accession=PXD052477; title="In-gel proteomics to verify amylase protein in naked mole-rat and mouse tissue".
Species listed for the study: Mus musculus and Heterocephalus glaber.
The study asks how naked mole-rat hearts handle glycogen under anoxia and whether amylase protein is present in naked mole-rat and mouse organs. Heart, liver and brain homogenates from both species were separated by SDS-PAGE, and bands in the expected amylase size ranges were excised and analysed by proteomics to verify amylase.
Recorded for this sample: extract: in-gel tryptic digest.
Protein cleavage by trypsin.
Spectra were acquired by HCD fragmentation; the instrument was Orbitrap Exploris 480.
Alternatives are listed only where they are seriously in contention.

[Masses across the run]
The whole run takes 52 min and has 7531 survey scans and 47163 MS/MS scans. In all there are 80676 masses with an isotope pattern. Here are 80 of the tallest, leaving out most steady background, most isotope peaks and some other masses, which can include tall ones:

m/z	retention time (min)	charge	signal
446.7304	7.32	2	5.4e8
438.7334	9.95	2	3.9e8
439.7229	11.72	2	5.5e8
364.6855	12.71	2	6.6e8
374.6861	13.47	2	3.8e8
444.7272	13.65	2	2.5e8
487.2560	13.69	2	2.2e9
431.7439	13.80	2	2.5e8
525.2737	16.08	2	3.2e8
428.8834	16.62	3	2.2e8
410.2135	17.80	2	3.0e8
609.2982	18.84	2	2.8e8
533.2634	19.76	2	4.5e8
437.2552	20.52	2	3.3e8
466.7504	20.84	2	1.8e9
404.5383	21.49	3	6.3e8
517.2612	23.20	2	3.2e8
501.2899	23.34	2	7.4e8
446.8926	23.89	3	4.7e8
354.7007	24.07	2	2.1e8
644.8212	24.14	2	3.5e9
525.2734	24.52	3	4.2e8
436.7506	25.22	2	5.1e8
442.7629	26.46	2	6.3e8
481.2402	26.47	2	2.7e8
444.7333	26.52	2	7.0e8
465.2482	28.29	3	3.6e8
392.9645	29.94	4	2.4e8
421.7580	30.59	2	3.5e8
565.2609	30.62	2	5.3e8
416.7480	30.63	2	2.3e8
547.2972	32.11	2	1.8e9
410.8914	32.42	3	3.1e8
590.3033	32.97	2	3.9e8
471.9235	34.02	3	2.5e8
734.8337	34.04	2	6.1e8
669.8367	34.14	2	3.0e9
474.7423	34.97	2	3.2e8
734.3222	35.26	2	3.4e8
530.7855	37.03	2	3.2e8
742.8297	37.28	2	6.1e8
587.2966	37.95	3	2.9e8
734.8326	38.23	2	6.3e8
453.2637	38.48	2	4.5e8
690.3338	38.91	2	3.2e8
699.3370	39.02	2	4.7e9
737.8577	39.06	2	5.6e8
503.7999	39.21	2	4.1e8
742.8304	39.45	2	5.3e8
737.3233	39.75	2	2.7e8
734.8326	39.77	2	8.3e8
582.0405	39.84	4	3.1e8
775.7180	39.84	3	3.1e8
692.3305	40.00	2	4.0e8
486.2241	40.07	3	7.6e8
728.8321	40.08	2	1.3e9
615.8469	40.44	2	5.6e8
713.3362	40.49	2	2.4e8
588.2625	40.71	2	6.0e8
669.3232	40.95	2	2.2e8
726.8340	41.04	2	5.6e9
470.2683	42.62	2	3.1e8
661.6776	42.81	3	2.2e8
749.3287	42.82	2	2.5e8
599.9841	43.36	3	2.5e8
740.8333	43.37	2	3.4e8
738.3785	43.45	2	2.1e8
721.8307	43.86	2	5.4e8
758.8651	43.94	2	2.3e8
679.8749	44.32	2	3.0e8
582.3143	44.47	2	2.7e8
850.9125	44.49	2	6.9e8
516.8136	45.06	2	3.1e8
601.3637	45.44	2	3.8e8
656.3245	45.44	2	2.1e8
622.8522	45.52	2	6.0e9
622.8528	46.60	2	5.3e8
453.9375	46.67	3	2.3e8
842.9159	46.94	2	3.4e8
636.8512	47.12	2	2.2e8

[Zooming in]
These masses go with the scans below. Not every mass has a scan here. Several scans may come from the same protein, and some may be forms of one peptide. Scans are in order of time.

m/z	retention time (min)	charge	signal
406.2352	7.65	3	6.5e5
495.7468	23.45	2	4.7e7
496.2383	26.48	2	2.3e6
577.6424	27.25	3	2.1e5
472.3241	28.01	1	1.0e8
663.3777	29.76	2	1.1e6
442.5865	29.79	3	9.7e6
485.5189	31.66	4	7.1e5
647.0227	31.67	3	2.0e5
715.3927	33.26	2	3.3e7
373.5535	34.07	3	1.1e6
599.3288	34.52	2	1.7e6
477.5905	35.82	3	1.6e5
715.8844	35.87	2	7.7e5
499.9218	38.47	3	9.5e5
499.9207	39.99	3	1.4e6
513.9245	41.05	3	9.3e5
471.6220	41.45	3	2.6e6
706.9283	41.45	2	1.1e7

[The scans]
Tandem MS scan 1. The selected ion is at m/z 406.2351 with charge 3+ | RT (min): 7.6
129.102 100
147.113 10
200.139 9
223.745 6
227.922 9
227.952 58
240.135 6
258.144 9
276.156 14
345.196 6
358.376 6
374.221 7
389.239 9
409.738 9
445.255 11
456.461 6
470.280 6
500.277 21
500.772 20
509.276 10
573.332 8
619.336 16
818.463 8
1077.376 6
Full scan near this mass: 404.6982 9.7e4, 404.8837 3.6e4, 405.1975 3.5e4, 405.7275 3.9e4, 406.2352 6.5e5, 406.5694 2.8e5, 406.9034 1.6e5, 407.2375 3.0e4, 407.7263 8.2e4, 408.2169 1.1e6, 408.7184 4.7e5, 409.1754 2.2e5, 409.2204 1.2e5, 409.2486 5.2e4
Best candidate: AKQAAKTEIEK (99%)
From: Proteasome subunit alpha type (Psma3, A0AAX6QCR6, Heterocephalus glaber)
Ions assigned:
mz,ion
129.102,y(1)-18
147.113,y(1)
200.139,b(2)
258.144,y(2)-18
276.156,y(2)
374.221,y(6)^2+
389.239,y(3)
409.738,y(7)^2+
445.255,y(8)^2+
470.280,b(5)
500.277,y(4)-18
500.772,y(9)-17^2+
509.276,y(9)^2+
573.332,y(10)^2+
619.336,y(5)
818.463,y(7)

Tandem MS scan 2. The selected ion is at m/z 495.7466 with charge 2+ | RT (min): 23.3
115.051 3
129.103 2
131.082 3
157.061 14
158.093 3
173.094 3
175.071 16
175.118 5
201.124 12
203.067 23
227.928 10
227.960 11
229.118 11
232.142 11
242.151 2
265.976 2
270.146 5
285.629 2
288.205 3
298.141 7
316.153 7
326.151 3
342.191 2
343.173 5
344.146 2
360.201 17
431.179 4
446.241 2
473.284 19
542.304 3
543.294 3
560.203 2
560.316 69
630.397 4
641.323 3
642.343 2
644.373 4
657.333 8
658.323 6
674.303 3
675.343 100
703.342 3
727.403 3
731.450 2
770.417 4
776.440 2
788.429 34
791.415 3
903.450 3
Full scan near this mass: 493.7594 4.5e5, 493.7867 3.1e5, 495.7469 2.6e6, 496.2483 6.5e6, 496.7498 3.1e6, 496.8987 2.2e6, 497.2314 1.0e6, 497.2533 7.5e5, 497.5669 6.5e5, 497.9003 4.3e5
Best candidate: SDLDSLQGR (99%)
From: Triokinase/FMN cyclase (Tkfc, A0AAX6QS14, Heterocephalus glaber)
Ions assigned:
mz,ion
158.093,y(1)-17
175.071,a(2)
175.118,y(1)
201.124,int SL
203.067,b(2)
229.118,int DL
232.142,y(2)
242.151,int LQ
298.141,b(3)-18
316.153,b(3)
342.191,y(3)-18
343.173,y(3)-17
344.146,int DLD
360.201,y(3)
431.179,b(4)
473.284,y(4)
542.304,y(5)-18
543.294,y(5)-17
560.316,y(5)
657.333,y(6)-18
658.323,y(6)-17
675.343,y(6)
770.417,y(7)-18
788.429,y(7)
903.450,y(8)

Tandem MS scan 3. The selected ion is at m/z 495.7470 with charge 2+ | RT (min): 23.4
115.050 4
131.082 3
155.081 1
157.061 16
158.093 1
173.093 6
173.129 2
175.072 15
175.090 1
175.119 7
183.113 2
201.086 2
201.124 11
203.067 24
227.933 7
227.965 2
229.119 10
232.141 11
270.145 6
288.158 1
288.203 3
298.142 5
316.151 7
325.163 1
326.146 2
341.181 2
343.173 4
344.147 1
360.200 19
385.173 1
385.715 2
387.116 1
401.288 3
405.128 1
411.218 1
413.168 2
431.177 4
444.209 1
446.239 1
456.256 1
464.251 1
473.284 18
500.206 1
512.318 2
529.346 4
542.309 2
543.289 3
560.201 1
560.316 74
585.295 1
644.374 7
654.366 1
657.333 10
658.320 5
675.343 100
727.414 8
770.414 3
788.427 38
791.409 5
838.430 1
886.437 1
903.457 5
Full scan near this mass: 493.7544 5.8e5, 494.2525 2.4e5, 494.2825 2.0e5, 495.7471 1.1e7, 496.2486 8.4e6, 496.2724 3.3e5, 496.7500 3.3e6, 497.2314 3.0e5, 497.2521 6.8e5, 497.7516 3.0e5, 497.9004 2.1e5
The same precursor as scan 2 and at about the same time. Recurring here: that scan's y(1), y(2), y(3), y(4), y(5), y(6), y(7) and y(8).
Best candidate: SDLDSLQGR (99%)
From: Triokinase/FMN cyclase (Tkfc, A0AAX6QS14, Heterocephalus glaber)
Ions assigned:
mz,ion
158.093,y(1)-17
173.129,int SL-28
175.072,a(2)
175.119,y(1)
183.113,int SL-18
201.124,int SL
203.067,b(2)
229.119,int DL
232.141,y(2)
288.158,a(3)
298.142,b(3)-18
316.151,b(3)
343.173,y(3)-17
344.147,int DLD
360.200,y(3)
385.715,y(7)-18^2+
413.168,b(4)-18
431.177,b(4)
444.209,int DSLQ
456.256,y(4)-17
473.284,y(4)
542.309,y(5)-18
543.289,y(5)-17
560.316,y(5)
657.333,y(6)-18
658.320,y(6)-17
675.343,y(6)
770.414,y(7)-18
788.427,y(7)
903.457,y(8)
Likely interfering peptide: AEM(+15.99)DQILR (2+, m/z 496.25): b(2) 201.086, y(2) 288.203, y(3) 401.288, y(4) 529.346, y(5) 644.374, y(6) 791.409

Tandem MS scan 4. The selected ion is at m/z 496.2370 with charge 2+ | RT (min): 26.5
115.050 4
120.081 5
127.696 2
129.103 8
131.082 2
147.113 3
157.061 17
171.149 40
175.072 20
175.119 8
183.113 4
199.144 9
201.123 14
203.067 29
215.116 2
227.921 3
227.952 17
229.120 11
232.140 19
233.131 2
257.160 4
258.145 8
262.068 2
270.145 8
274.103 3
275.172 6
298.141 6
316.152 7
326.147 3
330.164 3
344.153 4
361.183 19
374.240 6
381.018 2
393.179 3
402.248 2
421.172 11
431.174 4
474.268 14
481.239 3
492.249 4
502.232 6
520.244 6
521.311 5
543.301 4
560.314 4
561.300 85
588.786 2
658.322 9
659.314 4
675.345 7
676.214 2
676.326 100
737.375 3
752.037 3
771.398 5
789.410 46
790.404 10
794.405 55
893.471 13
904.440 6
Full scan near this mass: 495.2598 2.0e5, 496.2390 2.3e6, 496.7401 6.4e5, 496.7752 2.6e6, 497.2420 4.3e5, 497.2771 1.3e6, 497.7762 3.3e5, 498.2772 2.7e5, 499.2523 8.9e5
Compared with scan 3, the neutral mass is about 0.98 Da heavier. The peaks in common include that scan's b(2), b(3), b(4), y(1) and y(2). Moved by the same mass: that scan's y(3) to 361.183, y(4) to 474.268, y(5) to 561.300, y(6) to 676.326, y(7) to 789.410.
Best candidate: SDLDSLQ(+0.98)GR (99%)
From: Triokinase/FMN cyclase (Tkfc, A0AAX6QS14, Heterocephalus glaber)
Ions assigned:
mz,ion
175.072,a(2)
175.119,y(1)
183.113,int SL-18
201.123,int SL
203.067,b(2)
215.116,y(2)-17
229.120,int DL
232.140,y(2)
298.141,b(3)-18
316.152,b(3)
330.164,int SLQ(+0.98)
344.153,y(3)-17
361.183,y(3)
431.174,b(4)
474.268,y(4)
561.300,y(5)
658.322,y(6)-18
676.326,y(6)
771.398,y(7)-18
789.410,y(7)
904.440,y(8)

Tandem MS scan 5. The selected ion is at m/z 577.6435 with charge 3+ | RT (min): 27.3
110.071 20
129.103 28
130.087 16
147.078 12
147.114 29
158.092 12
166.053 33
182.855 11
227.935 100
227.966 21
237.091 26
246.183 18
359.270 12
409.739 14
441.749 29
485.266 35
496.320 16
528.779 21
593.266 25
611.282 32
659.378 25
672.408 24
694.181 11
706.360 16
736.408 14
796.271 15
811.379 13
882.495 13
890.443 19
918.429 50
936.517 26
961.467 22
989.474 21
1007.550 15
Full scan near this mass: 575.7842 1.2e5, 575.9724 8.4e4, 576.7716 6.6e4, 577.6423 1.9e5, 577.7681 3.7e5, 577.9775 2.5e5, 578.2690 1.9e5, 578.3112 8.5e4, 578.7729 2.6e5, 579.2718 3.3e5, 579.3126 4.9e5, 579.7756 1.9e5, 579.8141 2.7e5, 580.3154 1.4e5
Best candidate: unassigned

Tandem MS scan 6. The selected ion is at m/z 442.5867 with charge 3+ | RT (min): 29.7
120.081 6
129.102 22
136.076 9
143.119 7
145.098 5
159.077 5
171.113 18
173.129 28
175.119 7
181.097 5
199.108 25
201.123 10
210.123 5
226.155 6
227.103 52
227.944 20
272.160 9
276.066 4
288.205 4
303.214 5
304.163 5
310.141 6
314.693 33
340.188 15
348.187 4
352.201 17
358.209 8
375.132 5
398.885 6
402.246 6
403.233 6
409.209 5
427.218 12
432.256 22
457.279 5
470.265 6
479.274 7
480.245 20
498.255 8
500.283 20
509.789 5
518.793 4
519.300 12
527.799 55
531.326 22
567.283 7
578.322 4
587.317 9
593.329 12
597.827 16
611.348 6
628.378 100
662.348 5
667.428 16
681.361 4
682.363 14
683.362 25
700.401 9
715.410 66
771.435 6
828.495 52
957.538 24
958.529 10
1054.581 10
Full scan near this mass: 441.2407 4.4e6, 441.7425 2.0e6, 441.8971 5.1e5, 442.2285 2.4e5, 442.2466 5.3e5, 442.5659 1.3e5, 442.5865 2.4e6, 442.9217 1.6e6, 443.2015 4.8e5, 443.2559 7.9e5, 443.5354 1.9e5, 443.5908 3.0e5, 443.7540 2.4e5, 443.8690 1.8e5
Best candidate: LGTPELSPVERK (99%)
From: Acetyl-CoA carboxylase 1 (Acaca, A0AAX6QN56, Heterocephalus glaber)
Ions assigned:
mz,ion
129.102,y(1)-18
143.119,a(2)
159.077,int GT
171.113,b(2)
173.129,int LS-28
181.097,int TP-18
199.108,int TP
201.123,int LS
227.103,int PE
272.160,b(3)
303.214,y(2)
314.693,y(5)^2+
340.188,int PEL
352.201,y(9)^3+
358.209,y(6)^2+
427.218,int PELS
432.256,y(3)
470.265,y(8)-18^2+
479.274,y(8)^2+
480.245,b(5)-18
498.255,b(5)
518.793,y(9)-18^2+
527.799,y(9)^2+
531.326,y(4)
578.322,y(10)^2+
593.329,b(6)-18
597.827,y(11)-18^2+
628.378,y(5)
715.410,y(6)
828.495,y(7)
957.538,y(8)
1054.581,y(9)

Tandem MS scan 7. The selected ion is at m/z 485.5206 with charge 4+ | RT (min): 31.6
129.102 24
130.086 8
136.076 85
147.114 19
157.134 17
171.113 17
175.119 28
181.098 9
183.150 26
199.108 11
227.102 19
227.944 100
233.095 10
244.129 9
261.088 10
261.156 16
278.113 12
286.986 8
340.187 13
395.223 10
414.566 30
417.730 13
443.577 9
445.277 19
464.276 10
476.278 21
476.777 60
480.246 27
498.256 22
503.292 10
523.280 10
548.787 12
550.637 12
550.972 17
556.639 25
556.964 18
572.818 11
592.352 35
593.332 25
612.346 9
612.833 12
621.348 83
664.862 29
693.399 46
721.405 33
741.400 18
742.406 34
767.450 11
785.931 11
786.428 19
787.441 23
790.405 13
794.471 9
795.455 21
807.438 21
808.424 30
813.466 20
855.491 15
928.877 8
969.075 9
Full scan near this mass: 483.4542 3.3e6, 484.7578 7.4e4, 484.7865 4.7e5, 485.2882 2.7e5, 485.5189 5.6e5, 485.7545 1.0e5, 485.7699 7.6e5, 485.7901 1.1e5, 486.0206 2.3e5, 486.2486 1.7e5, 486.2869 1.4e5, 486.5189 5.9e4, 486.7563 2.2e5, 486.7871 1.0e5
Compared with scan 6, this peptide measures about 613.32 Da heavier. The peaks in common include scan 6's b(2) and b(5). Shifted by that mass, divided by the ion's charge: that scan's y(5)^2+ to 621.348 (y(10)^2+ here), y(6)^2+ to 664.862 (y(11)^2+ here), y(8)^2+ to 785.931 (y(13)^2+ here), y(9)^3+ to 556.639 (y(14)^3+ here).
Best candidate: LGTPELSPVERKELENK (99%)
From: Acetyl-CoA carboxylase 1 (Acaca, A0AAX6QN56, Heterocephalus glaber)
Ions assigned:
mz,ion
129.102,y(1)-18
130.086,y(1)-17
147.114,y(1)
171.113,b(2)
244.129,y(2)-17
261.156,y(2)
340.187,int PEL
414.566,y(10)^3+
417.730,y(14)^4+
443.577,y(11)^3+
480.246,b(5)-18
498.256,b(5)
523.280,y(8)^2+
556.639,y(14)^3+
572.818,y(9)^2+
593.332,b(6)-18
612.346,y(10)-18^2+
612.833,y(10)-17^2+
621.348,y(10)^2+
664.862,y(11)^2+
721.405,y(12)^2+
742.406,y(6)-18
785.931,y(13)^2+
786.428,y(13)^2+ isotope

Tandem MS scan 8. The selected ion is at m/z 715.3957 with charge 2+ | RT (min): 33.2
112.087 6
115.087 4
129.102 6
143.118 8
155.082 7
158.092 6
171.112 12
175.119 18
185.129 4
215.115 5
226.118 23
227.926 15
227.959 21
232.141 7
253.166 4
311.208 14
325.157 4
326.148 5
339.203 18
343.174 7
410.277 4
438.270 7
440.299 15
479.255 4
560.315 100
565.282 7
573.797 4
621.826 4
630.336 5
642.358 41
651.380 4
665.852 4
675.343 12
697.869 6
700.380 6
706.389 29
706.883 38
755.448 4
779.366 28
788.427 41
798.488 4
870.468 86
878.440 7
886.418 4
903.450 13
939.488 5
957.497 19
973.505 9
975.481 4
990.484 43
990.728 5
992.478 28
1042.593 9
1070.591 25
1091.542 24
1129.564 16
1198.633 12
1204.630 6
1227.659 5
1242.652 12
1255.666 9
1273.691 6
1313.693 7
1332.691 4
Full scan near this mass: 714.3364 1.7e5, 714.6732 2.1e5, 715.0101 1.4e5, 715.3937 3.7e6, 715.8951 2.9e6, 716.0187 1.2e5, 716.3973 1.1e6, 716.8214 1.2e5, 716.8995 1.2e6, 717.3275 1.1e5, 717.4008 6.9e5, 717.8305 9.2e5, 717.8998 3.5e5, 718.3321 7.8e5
Relative to scan 3, this peptide measures about 439.30 Da heavier. The peaks in common include that scan's y(1), y(2), y(5), y(6), y(7) and y(8). Moved by the same mass: that scan's b(2) to 642.358 (b(6) here), b(3) to 755.448 (b(7) here), b(4) to 870.468 (b(8) here).
Best candidate: VALRSDLDSLQGR (99%)
From: Triokinase/FMN cyclase (Tkfc, A0AAX6QS14, Heterocephalus glaber)
Ions assigned:
mz,ion
112.087,imm R-17
143.118,a(2)
158.092,y(1)-17
171.112,b(2)
175.119,y(1)
185.129,int AL
215.115,y(2)-17
232.141,y(2)
343.174,y(3)-17
440.299,b(4)
479.255,b(9)^2+
560.315,y(5)
565.282,y(10)-17^2+
573.797,y(10)^2+
621.826,y(11)-17^2+
630.336,y(11)^2+
642.358,b(6)
665.852,y(12)^2+
675.343,y(6)
706.389,precursor-18^2+
706.883,precursor-17^2+
755.448,b(7)
788.427,y(7)
870.468,b(8)
903.450,y(8)
939.488,b(9)-18
957.497,b(9)
990.484,y(9)
1042.593,a(10)
1070.591,b(10)
1129.564,y(10)-17
1198.633,b(11)
1242.652,y(11)-17
1255.666,b(12)
1313.693,y(12)-17

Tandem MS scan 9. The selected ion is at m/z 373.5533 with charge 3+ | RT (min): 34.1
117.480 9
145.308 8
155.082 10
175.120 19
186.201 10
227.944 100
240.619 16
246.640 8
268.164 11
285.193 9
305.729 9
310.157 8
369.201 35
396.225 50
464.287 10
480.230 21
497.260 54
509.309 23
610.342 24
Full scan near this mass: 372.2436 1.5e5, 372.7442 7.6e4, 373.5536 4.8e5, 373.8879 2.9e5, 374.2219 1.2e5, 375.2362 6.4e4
Best candidate: PGLQLLQGHR (99%)
From: Triokinase/FMN cyclase (Tkfc, A0AAX6QS14, Heterocephalus glaber)
Ions assigned:
mz,ion
155.082,b(2)
175.120,y(1)
240.619,y(4)-17^2+
268.164,b(3)
369.201,y(3)
396.225,b(4)
480.230,y(4)-17
497.260,y(4)
509.309,b(5)
610.342,y(5)

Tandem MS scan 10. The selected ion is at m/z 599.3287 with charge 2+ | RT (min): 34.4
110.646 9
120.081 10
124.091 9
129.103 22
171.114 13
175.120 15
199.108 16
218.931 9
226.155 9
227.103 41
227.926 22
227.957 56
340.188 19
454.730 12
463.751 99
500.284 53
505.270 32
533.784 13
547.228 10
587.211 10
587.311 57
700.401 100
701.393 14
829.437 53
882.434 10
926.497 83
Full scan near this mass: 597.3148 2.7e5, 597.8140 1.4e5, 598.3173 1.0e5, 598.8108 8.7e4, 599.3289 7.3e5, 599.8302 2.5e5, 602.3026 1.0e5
Relative to scan 6, the neutral mass is about 128.10 Da lighter. Shared peaks include scan 6's b(2). Moved by the same mass: that scan's y(2) to 175.120 (y(1) here), y(5) to 500.284 (y(4) here), y(6) to 587.311 (y(5) here), y(7) to 700.401 (y(6) here), y(8) to 829.437 (y(7) here).
Best candidate: LGTPELSPVER (99%)
From: Acetyl-CoA carboxylase 1 (Acaca, A0AAX6QN56, Heterocephalus glaber)
Ions assigned:
mz,ion
171.114,b(2)
175.120,y(1)
199.108,int TP
227.103,int PE
340.188,int PEL
463.751,y(8)^2+
500.284,y(4)
505.270,y(9)-18^2+
533.784,y(10)-18^2+
587.311,y(5)
700.401,y(6)
829.437,y(7)
926.497,y(8)

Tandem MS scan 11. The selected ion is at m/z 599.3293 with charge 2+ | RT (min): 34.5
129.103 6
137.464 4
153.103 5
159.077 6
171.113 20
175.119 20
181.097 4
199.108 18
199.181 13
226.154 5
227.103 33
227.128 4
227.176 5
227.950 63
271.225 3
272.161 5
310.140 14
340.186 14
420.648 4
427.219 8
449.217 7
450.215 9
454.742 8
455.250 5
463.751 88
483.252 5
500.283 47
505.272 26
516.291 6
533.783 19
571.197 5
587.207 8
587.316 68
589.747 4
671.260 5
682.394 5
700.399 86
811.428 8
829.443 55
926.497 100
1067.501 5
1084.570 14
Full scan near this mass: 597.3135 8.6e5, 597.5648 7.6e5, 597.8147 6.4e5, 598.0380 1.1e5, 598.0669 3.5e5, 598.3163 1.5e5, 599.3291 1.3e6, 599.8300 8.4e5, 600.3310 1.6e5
The same precursor as scan 10 and at about the same time. The peaks in common include scan 10's b(2), y(1), y(4), y(5), y(6), y(7), y(8) and y(8)^2+.
Best candidate: LGTPELSPVER (99%)
From: Acetyl-CoA carboxylase 1 (Acaca, A0AAX6QN56, Heterocephalus glaber)
Ions assigned:
mz,ion
153.103,b(2)-18
159.077,int GT
171.113,b(2)
175.119,y(1)
181.097,int TP-18
199.108,int TP
227.103,int PE
272.161,b(3)
340.186,int PEL
427.219,int PELS
454.742,y(8)-18^2+
463.751,y(8)^2+
483.252,y(4)-17
500.283,y(4)
505.272,y(9)-18^2+
533.783,y(10)-18^2+
587.316,y(5)
682.394,y(6)-18
700.399,y(6)
811.428,y(7)-18
829.443,y(7)
926.497,y(8)
1084.570,y(10)

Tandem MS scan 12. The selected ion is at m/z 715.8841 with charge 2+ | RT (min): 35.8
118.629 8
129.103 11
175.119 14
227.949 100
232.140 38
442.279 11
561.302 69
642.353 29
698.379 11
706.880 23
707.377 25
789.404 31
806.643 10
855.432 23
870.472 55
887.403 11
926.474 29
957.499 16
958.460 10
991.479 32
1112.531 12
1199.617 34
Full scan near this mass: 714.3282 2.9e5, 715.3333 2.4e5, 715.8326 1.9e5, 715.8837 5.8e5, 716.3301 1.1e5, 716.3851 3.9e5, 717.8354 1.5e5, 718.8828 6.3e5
Compared with scan 8, the neutral mass is about 0.98 Da heavier. The peaks in common include that scan's b(6), b(8), b(9), y(1) and y(2). Moved by the same mass: scan 8's b(11) to 1199.617, y(5) to 561.302, y(7) to 789.404, y(9) to 991.479.
Best candidate: VALRSDLDSLQ(+0.98)GR (98%)
From: Triokinase/FMN cyclase (Tkfc, A0AAX6QS14, Heterocephalus glaber)
Ions assigned:
mz,ion
175.119,y(1)
232.140,y(2)
561.302,y(5)
642.353,b(6)
706.880,precursor-18^2+
707.377,precursor-17^2+
789.404,y(7)
870.472,b(8)
887.403,y(8)-17
957.499,b(9)
991.479,y(9)
1199.617,b(11)

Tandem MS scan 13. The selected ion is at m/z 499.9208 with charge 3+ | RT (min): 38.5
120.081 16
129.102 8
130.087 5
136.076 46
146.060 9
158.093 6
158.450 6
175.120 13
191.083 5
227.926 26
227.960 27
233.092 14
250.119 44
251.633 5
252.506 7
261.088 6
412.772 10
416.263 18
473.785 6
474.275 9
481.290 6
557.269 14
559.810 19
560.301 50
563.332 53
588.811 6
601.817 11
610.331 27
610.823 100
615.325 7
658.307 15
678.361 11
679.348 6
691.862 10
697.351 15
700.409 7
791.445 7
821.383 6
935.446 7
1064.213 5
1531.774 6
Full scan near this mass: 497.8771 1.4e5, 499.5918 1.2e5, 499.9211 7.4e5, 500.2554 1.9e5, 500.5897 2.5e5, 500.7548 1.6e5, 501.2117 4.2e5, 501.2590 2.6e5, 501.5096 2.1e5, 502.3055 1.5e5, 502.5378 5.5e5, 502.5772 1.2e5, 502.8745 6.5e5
Best candidate: NYTGDRLN(+0.98)FGLAR (98%)
From: Triokinase/FMN cyclase (Tkfc, A0AAX6QS14, Heterocephalus glaber)
Ions assigned:
mz,ion
120.081,imm F
136.076,imm Y
158.093,y(1)-17
175.120,y(1)
250.119,a(2)
261.088,b(2)-17
416.263,y(4)
474.275,y(8)^2+
560.301,y(10)^2+
563.332,y(5)
601.817,y(11)-18^2+
610.823,y(11)^2+
678.361,y(6)
791.445,y(7)

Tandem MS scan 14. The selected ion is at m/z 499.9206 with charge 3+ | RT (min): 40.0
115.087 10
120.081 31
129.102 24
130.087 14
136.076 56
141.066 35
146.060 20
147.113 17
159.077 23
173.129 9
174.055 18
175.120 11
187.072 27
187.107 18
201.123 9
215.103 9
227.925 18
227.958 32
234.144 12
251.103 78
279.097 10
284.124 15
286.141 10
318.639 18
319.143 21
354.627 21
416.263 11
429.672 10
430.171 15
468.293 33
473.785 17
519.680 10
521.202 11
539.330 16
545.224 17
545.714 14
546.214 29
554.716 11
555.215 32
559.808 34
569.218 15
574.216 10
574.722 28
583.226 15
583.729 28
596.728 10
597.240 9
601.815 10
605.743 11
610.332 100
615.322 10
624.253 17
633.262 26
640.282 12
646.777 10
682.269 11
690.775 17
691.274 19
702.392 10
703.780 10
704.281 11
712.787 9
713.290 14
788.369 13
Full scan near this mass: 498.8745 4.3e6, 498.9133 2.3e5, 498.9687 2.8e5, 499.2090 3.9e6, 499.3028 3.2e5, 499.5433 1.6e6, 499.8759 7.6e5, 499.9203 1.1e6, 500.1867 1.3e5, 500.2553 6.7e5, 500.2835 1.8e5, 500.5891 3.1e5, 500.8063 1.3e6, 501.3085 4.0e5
Best candidate: N(+0.98)YTGDRLNFGLAR (65%)
From: Triokinase/FMN cyclase (Tkfc, A0AAX6QS14, Heterocephalus glaber), if the peptide is right
Ions assigned:
mz,ion
120.081,imm F
136.076,imm Y
175.120,y(1)
251.103,a(2)
279.097,b(2)
319.143,int NFG
416.263,y(4)
473.785,y(8)^2+
559.808,y(10)^2+
601.815,y(11)-17^2+
610.332,y(11)^2+
691.274,b(6)-17

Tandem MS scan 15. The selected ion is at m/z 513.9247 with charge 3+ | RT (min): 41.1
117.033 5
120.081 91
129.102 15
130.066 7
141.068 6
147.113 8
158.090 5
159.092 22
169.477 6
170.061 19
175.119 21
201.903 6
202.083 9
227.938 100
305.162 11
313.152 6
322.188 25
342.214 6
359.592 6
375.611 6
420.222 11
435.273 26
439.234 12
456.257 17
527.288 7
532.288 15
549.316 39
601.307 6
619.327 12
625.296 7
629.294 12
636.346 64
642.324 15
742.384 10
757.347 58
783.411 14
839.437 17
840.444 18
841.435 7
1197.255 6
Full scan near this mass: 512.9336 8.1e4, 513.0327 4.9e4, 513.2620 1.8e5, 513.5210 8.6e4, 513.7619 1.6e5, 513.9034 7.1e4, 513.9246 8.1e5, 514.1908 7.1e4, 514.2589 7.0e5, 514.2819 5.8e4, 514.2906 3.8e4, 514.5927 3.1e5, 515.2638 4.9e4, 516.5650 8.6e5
Best candidate: KVNNADDFSNLFR (99%)
From: Acetyl-CoA carboxylase 1 (Acaca, A0AAX6QN56, Heterocephalus glaber)
Ions assigned:
mz,ion
120.081,imm F
158.090,y(1)-17
175.119,y(1)
202.083,int SN
305.162,y(2)-17
313.152,b(6)-17^2+
322.188,y(2)
342.214,b(3)
435.273,y(3)
439.234,b(4)-17
456.257,b(4)
527.288,b(5)
532.288,y(4)-17
549.316,y(4)
619.327,y(5)-17
625.296,b(6)-17
636.346,y(5)
642.324,b(6)
757.347,b(7)
783.411,y(6)

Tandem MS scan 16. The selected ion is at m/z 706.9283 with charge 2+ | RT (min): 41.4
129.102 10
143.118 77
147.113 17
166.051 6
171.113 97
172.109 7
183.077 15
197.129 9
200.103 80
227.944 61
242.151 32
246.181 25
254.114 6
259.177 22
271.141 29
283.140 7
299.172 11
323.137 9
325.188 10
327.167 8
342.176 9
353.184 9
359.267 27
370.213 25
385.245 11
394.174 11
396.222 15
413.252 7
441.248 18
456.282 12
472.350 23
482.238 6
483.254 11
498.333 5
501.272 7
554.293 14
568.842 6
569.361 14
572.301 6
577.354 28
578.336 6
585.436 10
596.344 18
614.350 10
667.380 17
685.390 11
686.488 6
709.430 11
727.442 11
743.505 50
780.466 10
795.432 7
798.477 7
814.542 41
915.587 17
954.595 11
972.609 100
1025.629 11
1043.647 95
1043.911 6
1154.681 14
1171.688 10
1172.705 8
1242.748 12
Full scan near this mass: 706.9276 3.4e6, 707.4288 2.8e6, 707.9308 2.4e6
Best candidate: AVAQAGTAGTLLIVK (99%)
From: Triokinase/FMN cyclase (Tkfc, A0AAX6QS14, Heterocephalus glaber)
Ions assigned:
mz,ion
129.102,y(1)-18
143.118,a(2)
147.113,y(1)
171.113,b(2)
172.109,int AQ-28
200.103,int AQ
242.151,b(3)
246.181,y(2)
271.141,int AQA
299.172,int VAQ
353.184,b(4)-17
359.267,y(3)
370.213,b(4)
385.245,int GTLL
413.252,a(5)
441.248,b(5)
472.350,y(4)
577.354,y(12)-18^2+
585.436,y(5)
686.488,y(6)
743.505,y(7)
814.542,y(8)
915.587,y(9)
954.595,y(10)-18
972.609,y(10)
1025.629,y(11)-18
1043.647,y(11)
1154.681,y(12)-17
1242.748,y(13)

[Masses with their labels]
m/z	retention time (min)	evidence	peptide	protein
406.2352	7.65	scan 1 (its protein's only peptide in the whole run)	AKQAAKTEIEK	Psma3 (rests on one peptide)
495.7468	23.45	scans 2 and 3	SDLDSLQGR	Tkfc
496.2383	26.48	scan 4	SDLDSLQ(+0.98)GR	Tkfc
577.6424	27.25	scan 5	unlabelled	-
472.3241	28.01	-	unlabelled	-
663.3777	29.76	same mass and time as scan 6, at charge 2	LGTPELSPVERK	Acaca
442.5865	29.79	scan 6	LGTPELSPVERK	Acaca
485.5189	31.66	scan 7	LGTPELSPVERKELENK	Acaca
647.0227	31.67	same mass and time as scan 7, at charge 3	LGTPELSPVERKELENK	Acaca
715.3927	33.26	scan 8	VALRSDLDSLQGR	Tkfc
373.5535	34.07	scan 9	PGLQLLQGHR	Tkfc
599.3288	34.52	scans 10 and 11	LGTPELSPVER	Acaca
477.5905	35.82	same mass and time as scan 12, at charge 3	VALRSDLDSLQ(+0.98)GR	Tkfc
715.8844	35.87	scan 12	VALRSDLDSLQ(+0.98)GR	Tkfc
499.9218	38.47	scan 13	NYTGDRLN(+0.98)FGLAR	Tkfc
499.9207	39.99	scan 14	N(+0.98)YTGDRLNFGLAR (uncertain)	Tkfc, if the peptide is right
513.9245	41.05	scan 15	KVNNADDFSNLFR	Acaca
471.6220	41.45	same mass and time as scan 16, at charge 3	AVAQAGTAGTLLIVK	Tkfc
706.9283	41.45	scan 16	AVAQAGTAGTLLIVK	Tkfc

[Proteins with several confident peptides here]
- Scans 2, 3, 4, 8, 9, 12, 13 and 16: 5 peptides of Triokinase/FMN cyclase (Tkfc, A0AAX6QS14, Heterocephalus glaber). These scans cover residues 26-48 and 95-122 of its 579 residues. Scan 14 may belong here too.
- Scans 6, 7, 10, 11 and 15: 4 peptides of Acetyl-CoA carboxylase 1 (Acaca, A0AAX6QN56, Heterocephalus glaber). These scans cover residues 349-361 and 2177-2193 of its 2372 residues.